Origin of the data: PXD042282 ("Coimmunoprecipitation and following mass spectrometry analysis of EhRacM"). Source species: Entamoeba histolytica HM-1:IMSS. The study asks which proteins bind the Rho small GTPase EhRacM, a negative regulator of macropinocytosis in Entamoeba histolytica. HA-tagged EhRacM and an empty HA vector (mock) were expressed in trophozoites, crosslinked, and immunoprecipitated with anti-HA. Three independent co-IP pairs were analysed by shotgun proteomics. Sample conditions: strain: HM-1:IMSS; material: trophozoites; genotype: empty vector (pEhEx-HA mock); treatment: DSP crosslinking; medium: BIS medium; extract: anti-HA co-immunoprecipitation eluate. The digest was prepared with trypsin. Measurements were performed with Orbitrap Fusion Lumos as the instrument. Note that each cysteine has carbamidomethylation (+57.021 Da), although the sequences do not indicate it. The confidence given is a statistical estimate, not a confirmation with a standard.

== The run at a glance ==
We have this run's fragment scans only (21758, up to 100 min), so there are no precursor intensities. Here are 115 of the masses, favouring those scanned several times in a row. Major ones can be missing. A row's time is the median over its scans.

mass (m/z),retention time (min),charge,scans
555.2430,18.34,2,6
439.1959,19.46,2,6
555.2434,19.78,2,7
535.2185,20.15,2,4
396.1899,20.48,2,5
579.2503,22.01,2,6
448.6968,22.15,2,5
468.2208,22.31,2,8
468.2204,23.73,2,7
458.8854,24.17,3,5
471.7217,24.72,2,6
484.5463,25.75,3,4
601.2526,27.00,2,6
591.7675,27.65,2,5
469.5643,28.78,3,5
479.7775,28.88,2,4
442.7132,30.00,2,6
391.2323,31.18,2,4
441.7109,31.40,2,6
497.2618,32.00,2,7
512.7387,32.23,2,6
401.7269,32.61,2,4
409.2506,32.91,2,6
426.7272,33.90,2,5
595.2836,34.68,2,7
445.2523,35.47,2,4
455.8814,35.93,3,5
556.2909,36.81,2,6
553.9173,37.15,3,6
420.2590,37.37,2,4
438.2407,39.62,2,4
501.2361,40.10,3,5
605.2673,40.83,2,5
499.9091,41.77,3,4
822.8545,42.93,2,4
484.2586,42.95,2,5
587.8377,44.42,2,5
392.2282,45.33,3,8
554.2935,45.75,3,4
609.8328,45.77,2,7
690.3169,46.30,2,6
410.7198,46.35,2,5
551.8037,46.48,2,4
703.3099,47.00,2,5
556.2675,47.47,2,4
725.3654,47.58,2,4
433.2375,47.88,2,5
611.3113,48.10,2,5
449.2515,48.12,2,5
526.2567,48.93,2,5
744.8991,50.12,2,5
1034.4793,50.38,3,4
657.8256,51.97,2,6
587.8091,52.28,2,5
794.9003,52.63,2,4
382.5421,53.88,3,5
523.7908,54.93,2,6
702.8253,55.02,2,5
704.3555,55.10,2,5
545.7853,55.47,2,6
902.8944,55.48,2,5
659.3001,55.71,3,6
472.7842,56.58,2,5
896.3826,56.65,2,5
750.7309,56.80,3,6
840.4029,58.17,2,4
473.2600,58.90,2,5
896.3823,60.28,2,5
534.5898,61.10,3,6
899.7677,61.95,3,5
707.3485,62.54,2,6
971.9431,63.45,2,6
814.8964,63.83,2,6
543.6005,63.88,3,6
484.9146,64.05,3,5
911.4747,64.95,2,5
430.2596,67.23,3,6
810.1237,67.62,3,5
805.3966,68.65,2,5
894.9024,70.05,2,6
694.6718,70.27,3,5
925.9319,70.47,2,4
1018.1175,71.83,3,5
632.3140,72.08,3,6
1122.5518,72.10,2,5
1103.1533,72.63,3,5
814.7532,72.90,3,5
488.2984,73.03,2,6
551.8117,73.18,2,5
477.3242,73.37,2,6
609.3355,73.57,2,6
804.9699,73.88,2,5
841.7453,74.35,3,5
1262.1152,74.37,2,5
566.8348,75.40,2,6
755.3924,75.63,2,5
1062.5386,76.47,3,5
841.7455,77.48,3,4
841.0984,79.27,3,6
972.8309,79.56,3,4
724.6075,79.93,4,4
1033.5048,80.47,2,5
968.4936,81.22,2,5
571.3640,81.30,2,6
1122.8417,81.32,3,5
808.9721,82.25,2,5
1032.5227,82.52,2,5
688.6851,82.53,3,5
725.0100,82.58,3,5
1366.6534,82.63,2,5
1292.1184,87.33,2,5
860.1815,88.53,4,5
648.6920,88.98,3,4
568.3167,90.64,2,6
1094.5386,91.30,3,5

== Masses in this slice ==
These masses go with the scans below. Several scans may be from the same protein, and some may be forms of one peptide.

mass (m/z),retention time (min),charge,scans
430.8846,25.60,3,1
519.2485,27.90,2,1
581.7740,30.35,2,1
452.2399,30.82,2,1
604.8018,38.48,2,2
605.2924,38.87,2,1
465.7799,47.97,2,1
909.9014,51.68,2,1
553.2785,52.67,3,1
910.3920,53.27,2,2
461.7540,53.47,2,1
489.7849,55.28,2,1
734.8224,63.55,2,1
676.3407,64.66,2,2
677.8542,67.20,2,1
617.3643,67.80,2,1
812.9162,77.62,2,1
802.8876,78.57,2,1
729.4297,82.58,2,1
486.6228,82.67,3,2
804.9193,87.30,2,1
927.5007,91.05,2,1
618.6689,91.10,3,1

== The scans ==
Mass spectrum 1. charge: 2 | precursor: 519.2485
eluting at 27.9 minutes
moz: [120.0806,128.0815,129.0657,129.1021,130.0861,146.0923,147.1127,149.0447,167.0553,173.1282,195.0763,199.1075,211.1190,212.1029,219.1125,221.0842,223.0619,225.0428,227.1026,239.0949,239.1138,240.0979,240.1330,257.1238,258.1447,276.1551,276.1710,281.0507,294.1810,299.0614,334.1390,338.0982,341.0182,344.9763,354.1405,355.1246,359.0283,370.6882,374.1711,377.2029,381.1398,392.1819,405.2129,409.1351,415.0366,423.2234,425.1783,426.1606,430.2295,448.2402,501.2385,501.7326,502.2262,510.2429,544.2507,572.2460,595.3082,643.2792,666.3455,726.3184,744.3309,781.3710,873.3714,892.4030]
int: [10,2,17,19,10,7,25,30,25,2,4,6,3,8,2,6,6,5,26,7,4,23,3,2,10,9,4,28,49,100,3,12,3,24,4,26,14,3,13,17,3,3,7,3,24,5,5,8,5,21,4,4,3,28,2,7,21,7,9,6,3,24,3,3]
Best candidate: QQDAFATEK (99%)
Source protein: Uncharacterized protein (EHI_069560, C4LWP4)
Assignments: 120.0806: imm(F), 129.1021: y1-H2O, 130.0861: y1-NH3, 147.1127: y1, 239.1138: b2-H2O, 240.0979: b2-NH3, 257.1238: b2, 258.1447: y2-H2O, 276.1551: y2, 334.1390: DAF internal, 354.1405: b3-H2O, 355.1246: b3-NH3, 377.2029: y3, 425.1783: b4-H2O, 426.1606: b4-NH3, 430.2295: y4-H2O, 448.2402: y4, 510.2429: p-H2O^2, 572.2460: b5-H2O, 595.3082: y5, 643.2792: b6-H2O, 666.3455: y6, 744.3309: b7-H2O, 781.3710: y7, 873.3714: b8-H2O, 892.4030: y8-NH3

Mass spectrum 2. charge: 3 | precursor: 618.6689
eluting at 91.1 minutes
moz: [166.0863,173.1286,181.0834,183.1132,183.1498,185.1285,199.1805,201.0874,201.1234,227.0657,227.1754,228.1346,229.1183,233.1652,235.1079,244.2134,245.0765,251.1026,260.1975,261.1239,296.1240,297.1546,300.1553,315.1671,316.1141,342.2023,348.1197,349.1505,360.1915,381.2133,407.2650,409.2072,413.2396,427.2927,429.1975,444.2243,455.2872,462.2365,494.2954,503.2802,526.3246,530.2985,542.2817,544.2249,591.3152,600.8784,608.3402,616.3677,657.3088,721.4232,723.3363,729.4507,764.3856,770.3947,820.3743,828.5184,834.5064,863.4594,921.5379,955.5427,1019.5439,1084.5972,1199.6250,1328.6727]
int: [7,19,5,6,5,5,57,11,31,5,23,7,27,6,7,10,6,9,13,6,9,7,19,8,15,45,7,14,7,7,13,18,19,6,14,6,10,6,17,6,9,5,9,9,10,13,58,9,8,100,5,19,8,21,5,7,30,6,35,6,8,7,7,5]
Best candidate: IIDLAEDYSIINSFLK (99%)
Source protein: Spindle pole body component (EHI_043950, B1N426)
Assignments: 173.1286: SI-CO internal, 183.1132: SI-H2O internal, 185.1285: LA internal, 199.1805: a2, 201.0874: AE internal, 201.1234: SI internal, 227.0657: ED-H2O internal, 227.1754: b2, 228.1346: IN internal, 229.1183: ID internal, 235.1079: SF internal, 245.0765: ED internal, 251.1026: YS internal, 260.1975: y2, 297.1546: INS-H2O internal, 300.1553: DLA internal, 315.1671: INS internal, 316.1141: AED internal, 342.2023: b3, 349.1505: NSF internal, 407.2650: y3, 413.2396: IDLA internal, 427.2927: a4, 429.1975: DLAE internal, 455.2872: b4, 462.2365: INSF internal, 494.2954: y4, 526.3246: b5, 591.3152: y5-NH3, 608.3402: y5, 721.4232: y6, 770.3947: b7, 834.5064: y7, 921.5379: y8, 1084.5972: y9, 1199.6250: y10, 1328.6727: y11

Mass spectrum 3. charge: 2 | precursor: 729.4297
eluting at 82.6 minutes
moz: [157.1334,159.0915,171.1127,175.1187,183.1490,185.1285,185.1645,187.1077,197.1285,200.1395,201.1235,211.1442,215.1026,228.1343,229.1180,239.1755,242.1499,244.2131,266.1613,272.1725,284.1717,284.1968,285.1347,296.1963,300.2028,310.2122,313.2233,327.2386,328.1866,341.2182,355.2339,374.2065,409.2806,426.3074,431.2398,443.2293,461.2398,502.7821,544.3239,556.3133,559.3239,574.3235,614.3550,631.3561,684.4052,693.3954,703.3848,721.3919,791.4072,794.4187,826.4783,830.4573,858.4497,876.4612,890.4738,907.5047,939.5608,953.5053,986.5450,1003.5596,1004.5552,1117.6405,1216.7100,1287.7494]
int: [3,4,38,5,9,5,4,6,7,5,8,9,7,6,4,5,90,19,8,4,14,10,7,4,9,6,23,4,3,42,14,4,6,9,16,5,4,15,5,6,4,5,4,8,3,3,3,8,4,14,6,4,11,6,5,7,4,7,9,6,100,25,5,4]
Best candidate: GIAVLPLYSIFHK (99%)
Source protein: Uncharacterized protein (EHI_069560, C4LWP4)
Assignments: 157.1334: IA-CO internal, 171.1127: b2, 183.1490: LP-CO internal, 185.1285: IA internal, 201.1235: SI internal, 211.1442: LP internal, 242.1499: b3, 266.1613: y2-H2O, 284.1717: y2, 284.1968: IAV internal, 285.1347: FH internal, 310.2122: VLP internal, 313.2233: a4, 341.2182: b4, 374.2065: PLY internal, 431.2398: y3, 461.2398: PLYS internal, 502.7821: y8^2, 544.3239: y4, 559.3239: y9^2, 574.3235: PLYSI internal, 631.3561: y5, 721.3919: PLYSIF internal, 794.4187: y6, 890.4738: y7-NH3, 907.5047: y7, 986.5450: y8-H2O, 1004.5552: y8, 1117.6405: y9, 1216.7100: y10, 1287.7494: y11

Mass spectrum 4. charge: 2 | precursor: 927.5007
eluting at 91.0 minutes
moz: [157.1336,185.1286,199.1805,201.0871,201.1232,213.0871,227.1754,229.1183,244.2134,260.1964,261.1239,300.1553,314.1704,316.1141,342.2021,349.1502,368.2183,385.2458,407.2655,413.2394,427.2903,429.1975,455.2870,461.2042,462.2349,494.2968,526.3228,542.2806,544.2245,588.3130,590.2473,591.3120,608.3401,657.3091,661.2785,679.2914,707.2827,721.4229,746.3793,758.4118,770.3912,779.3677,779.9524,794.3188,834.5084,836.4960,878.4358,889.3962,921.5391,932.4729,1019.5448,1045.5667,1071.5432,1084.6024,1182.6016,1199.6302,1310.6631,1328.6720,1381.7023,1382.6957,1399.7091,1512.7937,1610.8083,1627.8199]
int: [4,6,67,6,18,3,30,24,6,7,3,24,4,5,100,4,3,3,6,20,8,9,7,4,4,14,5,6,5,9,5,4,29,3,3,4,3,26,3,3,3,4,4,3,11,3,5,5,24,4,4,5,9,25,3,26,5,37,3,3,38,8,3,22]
Same neutral mass as scan 2, in a different charge state and at about the same time. The peaks in common include that scan's y4, y5, y6, y7, y8, y9, y10 and y11.
Best candidate: IIDLAEDYSIINSFLK (99%)
Source protein: Spindle pole body component (EHI_043950, B1N426)
Assignments: 157.1336: LA-CO internal, 185.1286: LA internal, 199.1805: a2, 201.0871: AE internal, 201.1232: SI internal, 227.1754: b2, 229.1183: ID internal, 260.1964: y2, 300.1553: DLA internal, 314.1704: LAE internal, 316.1141: AED internal, 342.2021: b3, 349.1502: NSF internal, 407.2655: y3, 413.2394: IDLA internal, 427.2903: a4, 429.1975: DLAE internal, 455.2870: b4, 462.2349: INSF internal, 494.2968: y4, 526.3228: b5, 591.3120: y5-NH3, 608.3401: y5, 721.4229: y6, 770.3912: b7, 834.5084: y7, 921.5391: y8, 1084.6024: y9, 1182.6016: y10-NH3, 1199.6302: y10, 1310.6631: y11-H2O, 1328.6720: y11, 1381.7023: y12-H2O, 1382.6957: y12-H2O 13C, 1399.7091: y12, 1512.7937: y13, 1627.8199: y14

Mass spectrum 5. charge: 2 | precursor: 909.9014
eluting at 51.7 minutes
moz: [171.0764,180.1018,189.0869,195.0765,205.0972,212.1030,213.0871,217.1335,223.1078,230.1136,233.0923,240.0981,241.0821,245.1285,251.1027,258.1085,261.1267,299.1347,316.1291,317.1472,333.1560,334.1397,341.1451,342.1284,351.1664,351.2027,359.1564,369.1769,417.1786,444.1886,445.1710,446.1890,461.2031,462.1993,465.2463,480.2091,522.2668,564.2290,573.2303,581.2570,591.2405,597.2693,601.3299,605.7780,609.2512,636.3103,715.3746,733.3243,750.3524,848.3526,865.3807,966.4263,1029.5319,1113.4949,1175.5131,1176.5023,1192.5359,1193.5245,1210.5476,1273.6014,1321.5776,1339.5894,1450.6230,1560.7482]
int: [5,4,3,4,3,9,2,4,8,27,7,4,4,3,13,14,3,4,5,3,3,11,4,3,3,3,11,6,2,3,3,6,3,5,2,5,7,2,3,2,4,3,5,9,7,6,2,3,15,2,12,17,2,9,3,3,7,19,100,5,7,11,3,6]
Best candidate: YSTQEPFTDNNGNGFK (99%)
Source protein: Uncharacterized protein (EHI_069560, C4LWP4)
Assignments: 171.0764: ST-H2O internal, 189.0869: ST internal, 205.0972: GF internal, 212.1030: TQ-H2O internal, 217.1335: PF-CO internal, 223.1078: a2, 230.1136: TQ internal, 233.0923: b2-H2O, 240.0981: QE-H2O internal, 245.1285: PF internal, 251.1027: b2, 258.1085: QE internal, 299.1347: STQ-H2O internal, 317.1472: STQ internal, 334.1397: b3-H2O, 341.1451: TQE-H2O internal, 351.2027: y3, 359.1564: TQE internal, 445.1710: TDNN internal, 446.1890: STQE internal, 461.2031: PFTD internal, 462.1993: b4-H2O, 465.2463: y4, 480.2091: b4, 522.2668: y5, 581.2570: a5, 591.2405: b5-H2O, 597.2693: y11-NH3^2, 605.7780: y11^2, 609.2512: b5, 636.3103: y6, 733.3243: y7-NH3, 750.3524: y7, 848.3526: y8-NH3, 865.3807: y8, 966.4263: y9, 1113.4949: y10, 1192.5359: y11-H2O, 1193.5245: y11-NH3, 1210.5476: y11, 1321.5776: y12-H2O, 1339.5894: y12, 1450.6230: y13-NH3

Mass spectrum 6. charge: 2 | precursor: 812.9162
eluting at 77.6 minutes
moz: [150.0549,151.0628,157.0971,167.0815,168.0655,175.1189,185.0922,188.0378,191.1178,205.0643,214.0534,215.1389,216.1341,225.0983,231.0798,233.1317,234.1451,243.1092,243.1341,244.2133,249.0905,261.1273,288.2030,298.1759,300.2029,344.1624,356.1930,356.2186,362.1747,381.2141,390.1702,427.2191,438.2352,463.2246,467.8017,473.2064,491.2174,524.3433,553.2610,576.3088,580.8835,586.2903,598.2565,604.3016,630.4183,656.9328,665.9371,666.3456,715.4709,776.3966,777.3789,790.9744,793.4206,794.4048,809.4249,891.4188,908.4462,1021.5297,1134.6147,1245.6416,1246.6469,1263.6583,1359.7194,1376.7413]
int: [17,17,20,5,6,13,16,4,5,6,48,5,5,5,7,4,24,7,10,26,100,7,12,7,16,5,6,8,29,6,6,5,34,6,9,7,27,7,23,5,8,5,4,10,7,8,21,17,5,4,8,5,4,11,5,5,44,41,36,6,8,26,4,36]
Best candidate: TM[+15.9949]LELLNQLDGFSK (99%)
Source protein: 26S protease regulatory subunit, putative (EHI_053020, C4M3C0)
Assignments: 185.0922: b2-CH4SO, 215.1389: LE-CO internal, 216.1341: y2-H2O, 231.0798: b2-H2O, 233.1317: M[+15.9949]L-CO internal, 234.1451: y2, 243.1092: NQ internal, 243.1341: LE internal, 249.0905: b2, 261.1273: M[+15.9949]L internal, 298.1759: b3-CH4SO, 344.1624: b3-H2O, 356.1930: LNQ internal, 356.2186: LEL internal, 362.1747: b3, 381.2141: y3, 390.1702: M[+15.9949]LE internal, 427.2191: b4-CH4SO, 438.2352: y4, 463.2246: a4, 473.2064: b4-H2O, 491.2174: b4, 553.2610: y5, 576.3088: a5, 586.2903: b5-H2O, 604.3016: b5, 666.3456: y6, 776.3966: y7-H2O, 777.3789: y7-NH3, 794.4048: y7, 891.4188: y8-NH3, 908.4462: y8, 1021.5297: y9, 1134.6147: y10, 1245.6416: y11-H2O, 1246.6469: y11-H2O 13C, 1263.6583: y11, 1359.7194: y12-NH3, 1376.7413: y12

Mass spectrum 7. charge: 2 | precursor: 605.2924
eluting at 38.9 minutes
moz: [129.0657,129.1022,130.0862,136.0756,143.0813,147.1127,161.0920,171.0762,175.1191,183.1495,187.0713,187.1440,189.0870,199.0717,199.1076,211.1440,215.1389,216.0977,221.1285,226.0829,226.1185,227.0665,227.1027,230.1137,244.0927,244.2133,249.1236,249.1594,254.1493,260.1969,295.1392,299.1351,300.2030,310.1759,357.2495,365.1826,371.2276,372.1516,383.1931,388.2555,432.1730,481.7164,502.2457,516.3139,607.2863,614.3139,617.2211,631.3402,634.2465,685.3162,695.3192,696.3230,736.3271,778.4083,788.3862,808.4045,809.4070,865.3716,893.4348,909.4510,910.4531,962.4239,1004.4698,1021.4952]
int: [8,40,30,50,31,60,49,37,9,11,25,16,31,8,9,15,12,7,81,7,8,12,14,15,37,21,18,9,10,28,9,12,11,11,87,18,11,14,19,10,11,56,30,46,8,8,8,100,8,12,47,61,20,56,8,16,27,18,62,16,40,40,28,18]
Best candidate: STQDFN[+0.9840]GAQLK (99%)
Source protein: 26S protease regulatory subunit, putative (EHI_053020, C4M3C0)
Assignments: 129.1022: y1-H2O, 130.0862: y1-NH3, 147.1127: y1, 161.0920: a2, 171.0762: b2-H2O, 189.0870: b2, 244.0927: N[+0.9840]GA internal, 260.1969: y2, 299.1351: b3-H2O, 371.2276: y3-NH3, 372.1516: N[+0.9840]GAQ internal, 388.2555: y3, 432.1730: b4, 502.2457: y9-H2O^2, 516.3139: y5, 614.3139: y6-NH3, 631.3402: y6, 778.4083: y7, 893.4348: y8, 1004.4698: y9-NH3, 1021.4952: y9

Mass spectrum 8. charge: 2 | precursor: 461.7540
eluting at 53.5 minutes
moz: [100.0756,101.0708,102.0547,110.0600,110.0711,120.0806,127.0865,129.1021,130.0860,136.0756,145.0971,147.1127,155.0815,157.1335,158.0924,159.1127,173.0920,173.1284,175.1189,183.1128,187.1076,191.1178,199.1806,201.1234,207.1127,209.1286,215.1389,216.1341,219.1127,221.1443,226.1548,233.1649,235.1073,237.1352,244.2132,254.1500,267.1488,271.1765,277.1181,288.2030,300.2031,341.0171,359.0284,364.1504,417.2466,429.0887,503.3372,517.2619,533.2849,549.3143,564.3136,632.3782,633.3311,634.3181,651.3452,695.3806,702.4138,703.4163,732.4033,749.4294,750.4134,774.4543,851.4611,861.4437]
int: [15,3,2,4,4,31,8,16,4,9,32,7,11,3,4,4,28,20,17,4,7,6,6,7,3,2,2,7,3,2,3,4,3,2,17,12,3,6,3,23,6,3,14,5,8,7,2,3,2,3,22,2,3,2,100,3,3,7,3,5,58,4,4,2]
Best candidate: ATVSFEIR (99%)
Source protein: Uncharacterized protein (EHI_069560, C4LWP4)
Assignments: 102.0547: imm(E), 120.0806: imm(F), 145.0971: a2, 155.0815: b2-H2O, 158.0924: y1-NH3, 159.1127: VS-CO internal, 173.0920: b2, 173.1284: TV-CO internal, 175.1189: y1, 183.1128: TV-H2O internal, 187.1076: VS internal, 201.1234: TV internal, 207.1127: SF-CO internal, 235.1073: SF internal, 254.1500: b3-H2O, 271.1765: y2-NH3, 277.1181: FE internal, 288.2030: y2, 364.1504: SFE internal, 417.2466: y3, 564.3136: y4, 633.3311: y5-H2O, 634.3181: y5-NH3, 651.3452: y5, 732.4033: y6-H2O, 750.4134: y6, 851.4611: y7

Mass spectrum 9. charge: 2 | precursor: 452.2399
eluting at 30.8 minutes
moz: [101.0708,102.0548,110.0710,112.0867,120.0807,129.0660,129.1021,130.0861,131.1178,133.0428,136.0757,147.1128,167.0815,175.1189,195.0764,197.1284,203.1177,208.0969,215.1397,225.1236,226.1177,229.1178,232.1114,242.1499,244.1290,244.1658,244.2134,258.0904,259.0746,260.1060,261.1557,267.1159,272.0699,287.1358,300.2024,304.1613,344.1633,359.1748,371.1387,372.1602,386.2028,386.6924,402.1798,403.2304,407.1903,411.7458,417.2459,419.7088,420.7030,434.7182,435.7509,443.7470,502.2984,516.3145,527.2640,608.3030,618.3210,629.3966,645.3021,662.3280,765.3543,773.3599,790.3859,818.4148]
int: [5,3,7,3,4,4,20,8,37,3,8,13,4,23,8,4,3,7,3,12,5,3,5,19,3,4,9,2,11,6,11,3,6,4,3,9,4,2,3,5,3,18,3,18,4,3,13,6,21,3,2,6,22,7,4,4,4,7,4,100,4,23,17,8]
Best candidate: LQCVVER (99%)
Source protein: Spindle pole body component (EHI_043950, B1N426)
Assignments: 101.0708: imm(Q), 102.0548: imm(E), 112.0867: imm(R-NH3), 133.0428: imm(C(cam)), 175.1189: y1, 225.1236: b2-NH3, 229.1178: VE internal, 232.1114: CV-CO internal, 242.1499: b2, 260.1060: CV internal, 287.1358: y2-NH3, 304.1613: y2, 359.1748: CVV internal, 386.2028: y3-NH3, 386.6924: y6-H2O^2, 402.1798: b3, 403.2304: y3, 502.2984: y4, 645.3021: y5-NH3, 662.3280: y5, 773.3599: y6-NH3, 790.3859: y6

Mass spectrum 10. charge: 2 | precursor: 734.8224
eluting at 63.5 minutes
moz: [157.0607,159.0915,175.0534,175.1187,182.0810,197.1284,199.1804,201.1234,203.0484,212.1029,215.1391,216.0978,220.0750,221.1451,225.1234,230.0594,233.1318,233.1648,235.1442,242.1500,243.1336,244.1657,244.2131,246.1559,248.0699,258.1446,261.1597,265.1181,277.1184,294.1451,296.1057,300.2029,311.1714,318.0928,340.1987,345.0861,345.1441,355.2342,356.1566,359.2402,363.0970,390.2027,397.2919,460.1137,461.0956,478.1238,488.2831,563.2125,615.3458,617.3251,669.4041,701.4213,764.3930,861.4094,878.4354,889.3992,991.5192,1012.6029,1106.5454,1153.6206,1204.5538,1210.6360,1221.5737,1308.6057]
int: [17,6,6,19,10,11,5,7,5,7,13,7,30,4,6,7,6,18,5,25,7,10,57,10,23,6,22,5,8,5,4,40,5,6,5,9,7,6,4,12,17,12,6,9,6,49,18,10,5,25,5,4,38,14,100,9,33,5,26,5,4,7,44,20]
Best candidate: CSDDINFEELAR (99%)
Source protein: 26S protease regulatory subunit, putative (EHI_053020, C4M3C0)
Assignments: 175.1187: y1, 215.1391: EL-CO internal, 220.0750: a2, 225.1234: EL-H2O internal, 230.0594: b2-H2O, 243.1336: EL internal, 246.1559: y2, 248.0699: b2, 277.1184: FE internal, 318.0928: SDD internal, 345.0861: b3-H2O, 359.2402: y3, 363.0970: b3, 460.1137: b4-H2O, 478.1238: b4, 488.2831: y4, 617.3251: y5, 764.3930: y6, 861.4094: y7-NH3, 878.4354: y7, 991.5192: y8, 1106.5454: y9, 1204.5538: y10-NH3, 1221.5737: y10, 1308.6057: y11

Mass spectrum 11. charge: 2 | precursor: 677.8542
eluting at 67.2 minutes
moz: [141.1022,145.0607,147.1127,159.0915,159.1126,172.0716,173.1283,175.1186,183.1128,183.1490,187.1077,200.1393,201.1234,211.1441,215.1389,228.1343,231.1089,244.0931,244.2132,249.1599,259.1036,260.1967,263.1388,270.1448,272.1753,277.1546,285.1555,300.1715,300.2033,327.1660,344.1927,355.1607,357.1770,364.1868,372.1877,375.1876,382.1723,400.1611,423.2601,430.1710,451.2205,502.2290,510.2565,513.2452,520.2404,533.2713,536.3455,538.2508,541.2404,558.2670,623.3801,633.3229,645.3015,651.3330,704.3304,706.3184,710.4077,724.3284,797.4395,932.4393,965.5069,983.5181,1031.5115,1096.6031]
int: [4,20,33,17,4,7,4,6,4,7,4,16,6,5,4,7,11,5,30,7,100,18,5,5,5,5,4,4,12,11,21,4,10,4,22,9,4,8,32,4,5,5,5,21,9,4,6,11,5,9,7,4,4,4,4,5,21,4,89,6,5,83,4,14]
Best candidate: SGNLWSSSIYIK (99%)
Source protein: Uncharacterized protein (EHI_069560, C4LWP4)
Assignments: 145.0607: b2, 147.1127: y1, 159.0915: imm(W), 172.0716: GN internal, 173.1283: SI-CO internal, 183.1128: SI-H2O internal, 200.1393: NL-CO internal, 201.1234: SI internal, 228.1343: NL internal, 231.1089: a3, 249.1599: IY-CO internal, 259.1036: b3, 260.1967: y2, 272.1753: LW-CO internal, 277.1546: IY internal, 285.1555: GNL internal, 300.1715: LW internal, 344.1927: a4, 355.1607: b4-NH3, 364.1868: SIY internal, 372.1877: b4, 375.1876: SSSI internal, 423.2601: y3, 451.2205: SSIY internal, 536.3455: y4, 541.2404: b5-NH3, 558.2670: b5, 623.3801: y5, 645.3015: b6, 710.4077: y6, 797.4395: y7, 932.4393: b9, 965.5069: y8-H2O, 983.5181: y8, 1096.6031: y9

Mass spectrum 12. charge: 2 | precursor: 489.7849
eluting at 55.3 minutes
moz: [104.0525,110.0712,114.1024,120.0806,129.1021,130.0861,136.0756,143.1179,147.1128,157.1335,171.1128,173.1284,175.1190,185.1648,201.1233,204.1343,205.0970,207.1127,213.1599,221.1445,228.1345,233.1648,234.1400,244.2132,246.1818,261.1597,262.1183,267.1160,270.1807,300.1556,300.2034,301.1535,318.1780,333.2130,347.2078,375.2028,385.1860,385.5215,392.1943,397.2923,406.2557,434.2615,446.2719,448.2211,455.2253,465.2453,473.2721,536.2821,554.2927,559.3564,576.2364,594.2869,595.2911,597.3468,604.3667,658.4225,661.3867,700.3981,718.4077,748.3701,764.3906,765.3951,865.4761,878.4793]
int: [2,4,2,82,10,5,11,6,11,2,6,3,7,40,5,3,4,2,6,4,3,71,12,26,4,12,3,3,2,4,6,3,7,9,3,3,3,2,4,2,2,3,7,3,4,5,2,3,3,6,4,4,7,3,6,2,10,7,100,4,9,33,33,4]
Best candidate: LFGGIGTSVK (99%)
Source protein: Spindle pole body component (EHI_043950, B1N426)
Assignments: 120.0806: imm(F), 129.1021: y1-H2O, 130.0861: y1-NH3, 143.1179: GI-CO internal, 147.1128: y1, 171.1128: GI internal, 205.0970: FG internal, 228.1345: GGI internal, 233.1648: a2, 246.1818: y2, 261.1597: b2, 262.1183: FGG internal, 318.1780: b3, 333.2130: y3, 347.2078: a4, 375.2028: b4, 434.2615: y4, 473.2721: y5-H2O, 604.3667: y6, 661.3867: y7, 700.3981: y8-H2O, 718.4077: y8, 865.4761: y9

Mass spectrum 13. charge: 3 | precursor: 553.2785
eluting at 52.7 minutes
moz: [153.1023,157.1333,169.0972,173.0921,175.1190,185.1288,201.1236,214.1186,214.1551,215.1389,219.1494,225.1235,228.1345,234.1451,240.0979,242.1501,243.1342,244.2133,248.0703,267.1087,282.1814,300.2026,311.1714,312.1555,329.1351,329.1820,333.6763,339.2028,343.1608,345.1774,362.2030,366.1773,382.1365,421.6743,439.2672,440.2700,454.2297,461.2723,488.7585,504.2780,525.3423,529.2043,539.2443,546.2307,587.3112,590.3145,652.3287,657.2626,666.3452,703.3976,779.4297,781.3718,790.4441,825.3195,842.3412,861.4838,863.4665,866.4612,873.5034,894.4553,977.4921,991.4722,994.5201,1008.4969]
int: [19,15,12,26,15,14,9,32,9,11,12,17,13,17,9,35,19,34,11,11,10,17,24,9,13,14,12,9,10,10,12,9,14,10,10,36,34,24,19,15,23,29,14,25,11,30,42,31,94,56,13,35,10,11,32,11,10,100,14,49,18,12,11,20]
Best candidate: HEDFQQGILEVQSK (99%)
Source protein: 26S protease regulatory subunit, putative (EHI_053020, C4M3C0)
Assignments: 173.0921: y3-NH3^2, 234.1451: y2, 267.1087: b2, 329.1351: b5^2, 345.1774: y3-NH3, 362.2030: y3, 382.1365: b3, 421.6743: b7^2, 461.2723: y4, 529.2043: b4, 590.3145: y5, 657.2626: b5, 703.3976: y6, 825.3195: b7-NH3, 842.3412: b7, 873.5034: y8

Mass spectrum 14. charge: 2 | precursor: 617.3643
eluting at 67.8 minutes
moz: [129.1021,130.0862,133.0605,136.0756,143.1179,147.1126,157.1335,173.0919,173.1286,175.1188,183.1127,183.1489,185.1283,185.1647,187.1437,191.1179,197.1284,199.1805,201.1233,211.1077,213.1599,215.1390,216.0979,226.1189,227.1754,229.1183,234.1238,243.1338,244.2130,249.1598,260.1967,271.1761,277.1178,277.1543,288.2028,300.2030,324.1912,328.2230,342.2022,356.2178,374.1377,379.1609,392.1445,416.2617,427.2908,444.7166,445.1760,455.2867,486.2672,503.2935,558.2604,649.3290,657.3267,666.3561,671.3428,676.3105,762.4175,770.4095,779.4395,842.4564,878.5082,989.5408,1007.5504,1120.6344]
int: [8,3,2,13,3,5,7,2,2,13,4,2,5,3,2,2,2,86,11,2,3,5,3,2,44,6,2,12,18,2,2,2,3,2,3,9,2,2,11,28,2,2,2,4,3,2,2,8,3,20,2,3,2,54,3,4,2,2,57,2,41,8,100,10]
Best candidate: IIEVLYSQLR (99%)
Source protein: Spindle pole body component (EHI_043950, B1N426)
Assignments: 136.0756: imm(Y), 175.1188: y1, 185.1647: VL-CO internal, 199.1805: a2, 201.1233: EV-CO internal, 211.1077: EV-H2O internal, 213.1599: VL internal, 215.1390: IE-CO internal, 216.0979: SQ internal, 227.1754: b2, 229.1183: EV internal, 243.1338: IE internal, 249.1598: LY-CO internal, 271.1761: y2-NH3, 277.1543: LY internal, 288.2028: y2, 324.1912: IEV-H2O internal, 328.2230: a3, 342.2022: IEV internal, 356.2178: b3, 379.1609: YSQ internal, 416.2617: y3, 427.2908: a4, 455.2867: b4, 486.2672: y4-NH3, 503.2935: y4, 649.3290: y5-NH3, 666.3561: y5, 762.4175: y6-NH3, 779.4395: y6, 878.5082: y7, 989.5408: y8-H2O, 1007.5504: y8, 1120.6344: y9

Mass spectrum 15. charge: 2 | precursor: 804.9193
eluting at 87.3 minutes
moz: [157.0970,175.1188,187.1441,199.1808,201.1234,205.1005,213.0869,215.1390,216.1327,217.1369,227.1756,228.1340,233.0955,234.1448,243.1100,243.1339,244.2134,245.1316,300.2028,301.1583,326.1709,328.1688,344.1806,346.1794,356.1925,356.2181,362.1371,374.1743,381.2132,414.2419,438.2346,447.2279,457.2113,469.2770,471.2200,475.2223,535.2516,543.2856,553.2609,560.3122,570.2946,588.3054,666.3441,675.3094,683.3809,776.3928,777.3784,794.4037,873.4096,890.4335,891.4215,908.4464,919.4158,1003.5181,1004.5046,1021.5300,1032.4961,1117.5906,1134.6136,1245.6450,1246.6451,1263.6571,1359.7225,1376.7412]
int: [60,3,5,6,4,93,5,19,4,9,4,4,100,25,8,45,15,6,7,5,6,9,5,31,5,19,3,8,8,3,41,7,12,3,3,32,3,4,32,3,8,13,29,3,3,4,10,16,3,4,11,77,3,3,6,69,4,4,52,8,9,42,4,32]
Against scan 6, this peptide measures about 15.99 Da lighter. Recurring here: that scan's y5, y6, y7, y8, y9, y10, y11 and y12. Shifted by that mass: that scan's b2 to 233.0955, b3 to 346.1794, b4 to 475.2223, b5 to 588.3054.
Best candidate: TMLELLNQLDGFSK (99%)
Source protein: 26S protease regulatory subunit, putative (EHI_053020, C4M3C0)
Assignments: 199.1808: LL-CO internal, 205.1005: a2, 215.1390: LE-CO internal, 216.1327: y2-H2O, 217.1369: ML-CO internal, 227.1756: LL internal, 228.1340: LN internal, 233.0955: b2, 234.1448: y2, 243.1100: NQ internal, 243.1339: LE internal, 245.1316: ML internal, 328.1688: b3-H2O, 346.1794: b3, 356.1925: LNQ internal, 356.2181: LEL internal, 374.1743: MLE internal, 381.2132: y3, 438.2346: y4, 447.2279: a4, 457.2113: b4-H2O, 469.2770: LLNQ internal, 471.2200: NQLD internal, 475.2223: b4, 535.2516: y5-H2O, 553.2609: y5, 560.3122: a5, 570.2946: b5-H2O, 588.3054: b5, 666.3441: y6, 683.3809: b6-H2O, 776.3928: y7-H2O, 777.3784: y7-NH3, 794.4037: y7, 890.4335: y8-H2O, 891.4215: y8-NH3, 908.4464: y8, 1003.5181: y9-H2O, 1004.5046: y9-NH3, 1021.5300: y9, 1117.5906: y10-NH3, 1134.6136: y10, 1245.6450: y11-H2O, 1246.6451: y11-H2O 13C, 1263.6571: y11, 1359.7225: y12-NH3, 1376.7412: y12

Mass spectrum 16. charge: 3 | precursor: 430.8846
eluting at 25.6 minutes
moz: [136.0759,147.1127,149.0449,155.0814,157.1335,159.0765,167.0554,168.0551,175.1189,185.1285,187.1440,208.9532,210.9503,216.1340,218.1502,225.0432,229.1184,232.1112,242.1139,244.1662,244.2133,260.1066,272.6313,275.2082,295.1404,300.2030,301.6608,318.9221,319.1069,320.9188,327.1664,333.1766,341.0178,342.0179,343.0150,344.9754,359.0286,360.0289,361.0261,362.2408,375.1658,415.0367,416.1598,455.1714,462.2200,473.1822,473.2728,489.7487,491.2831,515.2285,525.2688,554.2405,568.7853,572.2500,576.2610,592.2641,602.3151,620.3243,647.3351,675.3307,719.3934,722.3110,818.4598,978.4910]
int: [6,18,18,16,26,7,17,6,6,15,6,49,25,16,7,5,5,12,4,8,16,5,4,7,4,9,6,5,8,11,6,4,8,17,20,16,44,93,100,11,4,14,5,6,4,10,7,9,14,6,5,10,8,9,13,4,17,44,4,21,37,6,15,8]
Best candidate: GPSACVVEESKK (99%)
Source protein: Uncharacterized protein (EHI_069560, C4LWP4)
Assignments: 147.1127: y1, 155.0814: b2, 242.1139: b3, 275.2082: y2, 295.1404: b4-H2O, 301.6608: y5-H2O^2, 319.1069: SAC internal, 362.2408: y3, 416.1598: PSAC internal, 455.1714: b5-H2O, 473.1822: b5, 473.2728: y4-H2O, 489.7487: y8^2, 491.2831: y4, 515.2285: PSACV internal, 525.2688: y9^2, 554.2405: b6-H2O, 568.7853: y10^2, 572.2500: b6, 602.3151: y5-H2O, 620.3243: y5, 719.3934: y6, 818.4598: y7, 978.4910: y8

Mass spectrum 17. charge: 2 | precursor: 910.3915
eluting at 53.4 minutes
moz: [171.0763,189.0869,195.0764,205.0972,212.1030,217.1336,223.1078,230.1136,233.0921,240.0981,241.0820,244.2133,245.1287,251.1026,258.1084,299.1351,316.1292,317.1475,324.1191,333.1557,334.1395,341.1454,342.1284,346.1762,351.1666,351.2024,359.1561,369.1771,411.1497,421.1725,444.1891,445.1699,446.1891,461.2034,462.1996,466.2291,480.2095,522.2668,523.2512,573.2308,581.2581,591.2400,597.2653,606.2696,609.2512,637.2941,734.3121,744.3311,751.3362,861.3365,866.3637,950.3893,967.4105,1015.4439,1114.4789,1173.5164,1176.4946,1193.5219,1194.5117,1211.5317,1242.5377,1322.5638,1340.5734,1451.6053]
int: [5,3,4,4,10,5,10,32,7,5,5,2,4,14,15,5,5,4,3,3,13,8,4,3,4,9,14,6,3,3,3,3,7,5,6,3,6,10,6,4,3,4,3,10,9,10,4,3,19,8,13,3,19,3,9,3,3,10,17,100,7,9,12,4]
Relative to scan 5, the neutral mass is about 0.98 Da heavier. The peaks in common include that scan's b2, b4, b5 and y3. Moved by the same mass: scan 5's y4 to 466.2291, y5 to 523.2512, y6 to 637.2941, y7 to 751.3362, y8 to 866.3637.
Best candidate: YSTQEPFTDNNGN[+0.9840]GFK (95%); alternatively YSTQEPFTDNN[+0.9840]GNGFK (5%)
Source protein: Uncharacterized protein (EHI_069560, C4LWP4)
Assignments for the leading candidate: 171.0763: ST-H2O internal, 189.0869: ST internal, 205.0972: GF internal, 212.1030: TQ-H2O internal, 217.1336: PF-CO internal, 223.1078: a2, 230.1136: TQ internal, 233.0921: b2-H2O, 240.0981: QE-H2O internal, 245.1287: PF internal, 251.1026: b2, 258.1084: QE internal, 299.1351: STQ-H2O internal, 317.1475: STQ internal, 334.1395: b3-H2O, 341.1454: TQE-H2O internal, 346.1762: PFT internal, 351.2024: y3, 359.1561: TQE internal, 445.1699: TDNN internal, 446.1891: STQE internal, 461.2034: PFTD internal, 462.1996: b4-H2O, 466.2291: y4, 480.2095: b4, 523.2512: y5, 581.2581: a5, 591.2400: b5-H2O, 597.2653: y11-H2O^2, 606.2696: y11^2, 609.2512: b5, 637.2941: y6, 734.3121: y7-NH3, 751.3362: y7, 866.3637: y8, 950.3893: y9-NH3, 967.4105: y9, 1114.4789: y10, 1193.5219: y11-H2O, 1194.5117: y11-NH3, 1211.5317: y11, 1322.5638: y12-H2O, 1340.5734: y12, 1451.6053: y13-NH3

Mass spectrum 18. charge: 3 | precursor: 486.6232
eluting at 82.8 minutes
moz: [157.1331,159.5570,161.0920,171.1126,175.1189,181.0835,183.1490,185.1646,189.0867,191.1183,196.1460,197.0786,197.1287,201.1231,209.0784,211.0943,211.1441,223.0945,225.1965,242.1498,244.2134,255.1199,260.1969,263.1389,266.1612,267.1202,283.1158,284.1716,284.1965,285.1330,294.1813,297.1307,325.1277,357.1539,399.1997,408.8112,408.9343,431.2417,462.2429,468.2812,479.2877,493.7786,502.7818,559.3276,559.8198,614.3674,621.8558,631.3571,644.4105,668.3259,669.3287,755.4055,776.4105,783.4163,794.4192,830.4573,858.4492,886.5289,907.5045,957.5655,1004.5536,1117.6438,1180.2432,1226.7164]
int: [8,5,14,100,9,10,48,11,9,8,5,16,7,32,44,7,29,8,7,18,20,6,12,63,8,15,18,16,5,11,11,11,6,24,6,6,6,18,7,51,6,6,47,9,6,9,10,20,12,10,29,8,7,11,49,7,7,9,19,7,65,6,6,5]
The same neutral mass as scan 3, at another charge and at about the same time. The peaks in common include that scan's y3, y5, y6, y7, y8, y8^2, y9 and y9^2.
Best candidate: GIAVLPLYSIFHK (99%)
Source protein: Uncharacterized protein (EHI_069560, C4LWP4)
Assignments: 171.1126: b2, 242.1498: b3, 266.1612: y2-H2O, 284.1716: y2, 284.1965: IAV internal, 431.2417: y3, 493.7786: y8-H2O^2, 502.7818: y8^2, 559.3276: y9^2, 631.3571: y5, 776.4105: y6-H2O, 794.4192: y6, 907.5045: y7, 1004.5536: y8, 1117.6438: y9

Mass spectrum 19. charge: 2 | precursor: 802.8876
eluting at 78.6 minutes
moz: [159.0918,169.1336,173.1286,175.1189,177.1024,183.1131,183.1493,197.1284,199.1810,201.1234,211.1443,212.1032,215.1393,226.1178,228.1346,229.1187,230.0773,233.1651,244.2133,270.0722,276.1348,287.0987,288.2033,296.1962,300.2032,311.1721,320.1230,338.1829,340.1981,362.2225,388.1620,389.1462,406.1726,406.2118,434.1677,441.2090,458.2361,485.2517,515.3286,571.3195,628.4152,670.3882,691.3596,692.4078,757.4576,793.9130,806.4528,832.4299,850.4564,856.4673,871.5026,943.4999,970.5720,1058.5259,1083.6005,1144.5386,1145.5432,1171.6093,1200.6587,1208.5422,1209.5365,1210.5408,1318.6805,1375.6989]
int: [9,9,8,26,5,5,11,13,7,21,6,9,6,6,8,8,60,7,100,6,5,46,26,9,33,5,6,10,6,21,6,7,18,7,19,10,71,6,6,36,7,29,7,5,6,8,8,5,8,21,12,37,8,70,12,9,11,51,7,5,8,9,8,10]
Best candidate: NDGFIDSWVLPGER (99%)
Source protein: DAGKc domain-containing protein (EHI_023410, C4LUQ1)
Assignments: 159.0918: imm(W), 175.1189: y1, 183.1493: LP-CO internal, 201.1234: ID-CO internal, 211.1443: LP internal, 229.1187: ID internal, 230.0773: b2, 270.0722: b3-NH3, 287.0987: b3, 320.1230: DGF internal, 389.1462: DSW internal, 406.1726: a4, 434.1677: b4, 441.2090: y4-NH3, 458.2361: y4, 571.3195: y5, 670.3882: y6, 856.4673: y7, 943.4999: y8, 1058.5259: y9, 1171.6093: y10, 1318.6805: y11, 1375.6989: y12

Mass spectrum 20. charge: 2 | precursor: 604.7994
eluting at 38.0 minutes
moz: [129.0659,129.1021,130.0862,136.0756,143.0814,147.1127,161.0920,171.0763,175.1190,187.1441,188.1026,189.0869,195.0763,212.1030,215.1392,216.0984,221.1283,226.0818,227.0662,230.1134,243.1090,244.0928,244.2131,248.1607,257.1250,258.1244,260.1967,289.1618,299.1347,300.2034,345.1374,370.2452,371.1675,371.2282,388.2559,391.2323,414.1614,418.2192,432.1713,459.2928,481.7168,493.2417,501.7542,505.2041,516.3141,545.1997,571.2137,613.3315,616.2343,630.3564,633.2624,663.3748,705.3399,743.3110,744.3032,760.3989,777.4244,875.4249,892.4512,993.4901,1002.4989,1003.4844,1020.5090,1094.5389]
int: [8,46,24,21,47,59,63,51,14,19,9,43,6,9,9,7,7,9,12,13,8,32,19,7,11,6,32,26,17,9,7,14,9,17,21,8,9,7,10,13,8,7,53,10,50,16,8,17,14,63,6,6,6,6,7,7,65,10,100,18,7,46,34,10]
Against scan 7, this peptide measures about 0.99 Da lighter. The peaks in common include scan 7's b2, b4, y1, y2, y3 and y5. Moved by the same mass: scan 7's y6 to 630.3564, y7 to 777.4244, y8 to 892.4512, y9 to 1020.5090.
Best candidate: STQDFNGAQLK (99%)
Source protein: 26S protease regulatory subunit, putative (EHI_053020, C4M3C0)
Assignments: 129.0659: GA internal, 129.1021: y1-H2O, 130.0862: y1-NH3, 147.1127: y1, 161.0920: a2, 171.0763: b2-H2O, 189.0869: b2, 212.1030: TQ-H2O internal, 216.0984: QD-CO internal, 230.1134: TQ internal, 243.1090: NGA internal, 244.0928: QD internal, 257.1250: GAQ internal, 260.1967: y2, 299.1347: b3-H2O, 345.1374: TQD internal, 370.2452: y3-H2O, 371.1675: NGAQ internal, 371.2282: y3-NH3, 388.2559: y3, 414.1614: b4-H2O, 432.1713: b4, 459.2928: y4, 501.7542: y9-H2O^2, 505.2041: QDFN internal, 516.3141: y5, 613.3315: y6-NH3, 630.3564: y6, 760.3989: y7-NH3, 777.4244: y7, 875.4249: y8-NH3, 892.4512: y8, 1002.4989: y9-H2O, 1003.4844: y9-NH3, 1020.5090: y9

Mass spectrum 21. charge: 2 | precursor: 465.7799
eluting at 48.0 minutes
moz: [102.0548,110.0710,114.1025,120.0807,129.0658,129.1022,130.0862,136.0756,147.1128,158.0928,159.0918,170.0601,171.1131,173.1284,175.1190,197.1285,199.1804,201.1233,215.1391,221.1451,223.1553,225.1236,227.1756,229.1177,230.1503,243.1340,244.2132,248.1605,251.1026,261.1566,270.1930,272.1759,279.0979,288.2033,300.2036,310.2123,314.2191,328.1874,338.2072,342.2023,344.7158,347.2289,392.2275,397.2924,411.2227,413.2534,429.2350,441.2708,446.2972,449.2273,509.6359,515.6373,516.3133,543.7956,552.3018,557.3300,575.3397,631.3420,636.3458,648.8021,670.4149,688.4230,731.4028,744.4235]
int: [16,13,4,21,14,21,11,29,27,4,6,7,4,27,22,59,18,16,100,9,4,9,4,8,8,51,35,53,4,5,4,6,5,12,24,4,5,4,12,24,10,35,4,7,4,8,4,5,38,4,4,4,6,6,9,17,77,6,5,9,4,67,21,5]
Best candidate: EIIEVVTK (99%)
Source protein: Spindle pole body component (EHI_043950, B1N426)
Assignments: 102.0548: a1, 129.1022: y1-H2O, 130.0862: y1-NH3, 147.1128: y1, 173.1284: VT-CO internal, 199.1804: II-CO internal, 201.1233: VT internal, 215.1391: a2, 225.1236: b2-H2O, 227.1756: II internal, 229.1177: EV internal, 230.1503: y2-H2O, 243.1340: b2, 248.1605: y2, 328.1874: EVV internal, 338.2072: b3-H2O, 342.2023: IEV internal, 344.7158: y6^2, 347.2289: y3, 429.2350: EVVT internal, 441.2708: IEVV internal, 446.2972: y4, 557.3300: y5-H2O, 575.3397: y5, 670.4149: y6-H2O, 688.4230: y6

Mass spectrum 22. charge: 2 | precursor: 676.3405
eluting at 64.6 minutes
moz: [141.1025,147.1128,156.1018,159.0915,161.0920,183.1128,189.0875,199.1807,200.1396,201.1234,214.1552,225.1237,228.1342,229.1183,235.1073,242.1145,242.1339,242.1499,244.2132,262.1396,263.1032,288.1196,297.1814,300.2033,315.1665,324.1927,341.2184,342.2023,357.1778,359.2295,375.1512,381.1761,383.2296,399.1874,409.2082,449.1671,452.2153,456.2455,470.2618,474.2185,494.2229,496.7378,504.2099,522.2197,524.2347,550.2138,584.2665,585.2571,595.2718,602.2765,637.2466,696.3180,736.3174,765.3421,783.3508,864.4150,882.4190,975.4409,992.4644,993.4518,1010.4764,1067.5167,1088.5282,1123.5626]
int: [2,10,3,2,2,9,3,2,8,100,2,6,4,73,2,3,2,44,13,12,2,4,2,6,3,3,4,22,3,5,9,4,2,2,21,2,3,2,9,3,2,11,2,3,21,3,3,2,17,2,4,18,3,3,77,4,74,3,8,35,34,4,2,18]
Best candidate: DIIQVSTADFDK (99%)
Source protein: Uncharacterized protein (EHI_069560, C4LWP4)
Assignments: 147.1128: y1, 161.0920: ST-CO internal, 189.0875: ST internal, 200.1396: QV-CO internal, 201.1234: a2, 214.1552: IQ-CO internal, 228.1342: QV internal, 229.1183: b2, 235.1073: DF-CO internal, 242.1499: IQ internal, 262.1396: y2, 263.1032: DF internal, 288.1196: TAD internal, 315.1665: QVS internal, 324.1927: b3-H2O, 341.2184: IQV internal, 342.2023: b3, 375.1512: STAD internal, 409.2082: y3, 449.1671: ADFD internal, 470.2618: b4, 496.7378: y9-H2O^2, 524.2347: y4, 595.2718: y5, 696.3180: y6, 765.3421: y7-H2O, 783.3508: y7, 864.4150: y8-H2O, 882.4190: y8, 992.4644: y9-H2O, 993.4518: y9-NH3, 1010.4764: y9, 1123.5626: y10

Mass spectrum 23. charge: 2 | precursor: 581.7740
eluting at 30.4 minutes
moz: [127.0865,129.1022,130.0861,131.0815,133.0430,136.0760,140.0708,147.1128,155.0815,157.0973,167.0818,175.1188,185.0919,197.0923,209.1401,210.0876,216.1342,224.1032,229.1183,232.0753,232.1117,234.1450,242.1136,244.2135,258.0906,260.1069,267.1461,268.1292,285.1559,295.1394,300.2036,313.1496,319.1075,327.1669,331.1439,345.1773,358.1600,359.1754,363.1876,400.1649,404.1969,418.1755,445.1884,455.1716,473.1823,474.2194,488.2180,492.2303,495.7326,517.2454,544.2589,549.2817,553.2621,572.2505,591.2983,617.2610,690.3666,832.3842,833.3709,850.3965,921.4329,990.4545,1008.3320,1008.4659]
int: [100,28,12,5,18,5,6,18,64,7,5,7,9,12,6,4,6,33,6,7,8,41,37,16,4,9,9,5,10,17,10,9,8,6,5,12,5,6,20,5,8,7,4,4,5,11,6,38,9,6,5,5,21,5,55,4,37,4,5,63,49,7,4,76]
Relative to scan 16, the neutral mass is about 128.10 Da lighter. Recurring here: scan 16's b2, b3, b5, b6 and y1. Moved by the same mass: scan 16's y3 to 234.1450 (y2 here), y4 to 363.1876 (y3 here), y5 to 492.2303 (y4 here), y6 to 591.2983 (y5 here), y7 to 690.3666 (y6 here).
Best candidate: GPSACVVEESK (99%)
Source protein: Uncharacterized protein (EHI_069560, C4LWP4)
Assignments: 127.0865: a2, 129.1022: y1-H2O, 130.0861: y1-NH3, 133.0430: imm(C(cam)), 147.1128: y1, 155.0815: b2, 157.0973: PS-CO internal, 167.0818: PS-H2O internal, 185.0919: PS internal, 216.1342: y2-H2O, 224.1032: b3-H2O, 229.1183: VE internal, 232.0753: AC internal, 232.1117: CV-CO internal, 234.1450: y2, 242.1136: b3, 260.1069: CV internal, 285.1559: a4, 295.1394: b4-H2O, 313.1496: b4, 319.1075: SAC internal, 331.1439: ACV internal, 345.1773: y3-H2O, 358.1600: VEE internal, 359.1754: CVV internal, 363.1876: y3, 418.1755: SACV internal, 445.1884: a5, 455.1716: b5-H2O, 473.1823: b5, 474.2194: y4-H2O, 488.2180: CVVE internal, 492.2303: y4, 495.7326: y9-H2O^2, 544.2589: y10-H2O^2, 553.2621: y10^2, 572.2505: b6, 591.2983: y5, 690.3666: y6, 832.3842: y7-H2O, 833.3709: y7-NH3, 850.3965: y7, 921.4329: y8, 990.4545: y9-H2O, 1008.4659: y9

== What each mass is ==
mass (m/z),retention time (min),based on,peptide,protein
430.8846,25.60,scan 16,GPSACVVEESKK,Uncharacterized protein (C4LWP4)
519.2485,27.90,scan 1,QQDAFATEK,Uncharacterized protein (C4LWP4)
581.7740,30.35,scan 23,GPSACVVEESK,Uncharacterized protein (C4LWP4)
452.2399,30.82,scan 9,LQCVVER,Spindle pole body component (B1N426)
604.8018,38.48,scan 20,STQDFNGAQLK,"26S protease regulatory subunit, putative (C4M3C0)"
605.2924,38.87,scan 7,STQDFN[+0.9840]GAQLK,"26S protease regulatory subunit, putative (C4M3C0)"
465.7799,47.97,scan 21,EIIEVVTK,Spindle pole body component (B1N426)
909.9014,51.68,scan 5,YSTQEPFTDNNGNGFK,Uncharacterized protein (C4LWP4)
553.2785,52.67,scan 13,HEDFQQGILEVQSK,"26S protease regulatory subunit, putative (C4M3C0)"
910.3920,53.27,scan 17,YSTQEPFTDNNGN[+0.9840]GFK (site uncertain),Uncharacterized protein (C4LWP4)
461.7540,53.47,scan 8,ATVSFEIR,Uncharacterized protein (C4LWP4)
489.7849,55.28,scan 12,LFGGIGTSVK,Spindle pole body component (B1N426)
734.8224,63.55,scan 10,CSDDINFEELAR,"26S protease regulatory subunit, putative (C4M3C0)"
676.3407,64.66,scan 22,DIIQVSTADFDK,Uncharacterized protein (C4LWP4)
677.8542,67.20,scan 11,SGNLWSSSIYIK,Uncharacterized protein (C4LWP4)
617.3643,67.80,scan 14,IIEVLYSQLR,Spindle pole body component (B1N426)
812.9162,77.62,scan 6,TM[+15.9949]LELLNQLDGFSK,"26S protease regulatory subunit, putative (C4M3C0)"
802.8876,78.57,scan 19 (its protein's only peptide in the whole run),NDGFIDSWVLPGER,DAGKc domain-containing protein (C4LUQ1) (rests on one peptide)
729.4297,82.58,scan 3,GIAVLPLYSIFHK,Uncharacterized protein (C4LWP4)
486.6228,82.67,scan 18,GIAVLPLYSIFHK,Uncharacterized protein (C4LWP4)
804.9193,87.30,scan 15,TMLELLNQLDGFSK,"26S protease regulatory subunit, putative (C4M3C0)"
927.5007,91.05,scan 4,IIDLAEDYSIINSFLK,Spindle pole body component (B1N426)
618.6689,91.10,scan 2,IIDLAEDYSIINSFLK,Spindle pole body component (B1N426)

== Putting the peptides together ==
- Scans 1, 3, 5, 8, 11, 16, 17, 18, 22 and 23: 8 peptides of Uncharacterized protein (EHI_069560, C4LWP4). These scans cover residues 71-86, 95-106, 114-145 and 182-203 of its 207 residues.
- Scans 2, 4, 9, 12, 14 and 21: 5 peptides of Spindle pole body component (EHI_043950, B1N426). These scans cover residues 63-85, 144-151 and 158-177 of its 220 residues.
- Scans 6, 7, 10, 13, 15 and 20: 4 peptides of 26S protease regulatory subunit, putative (EHI_053020, C4M3C0). These scans cover residues 292-305, 358-380 and 400-413 of its 422 residues.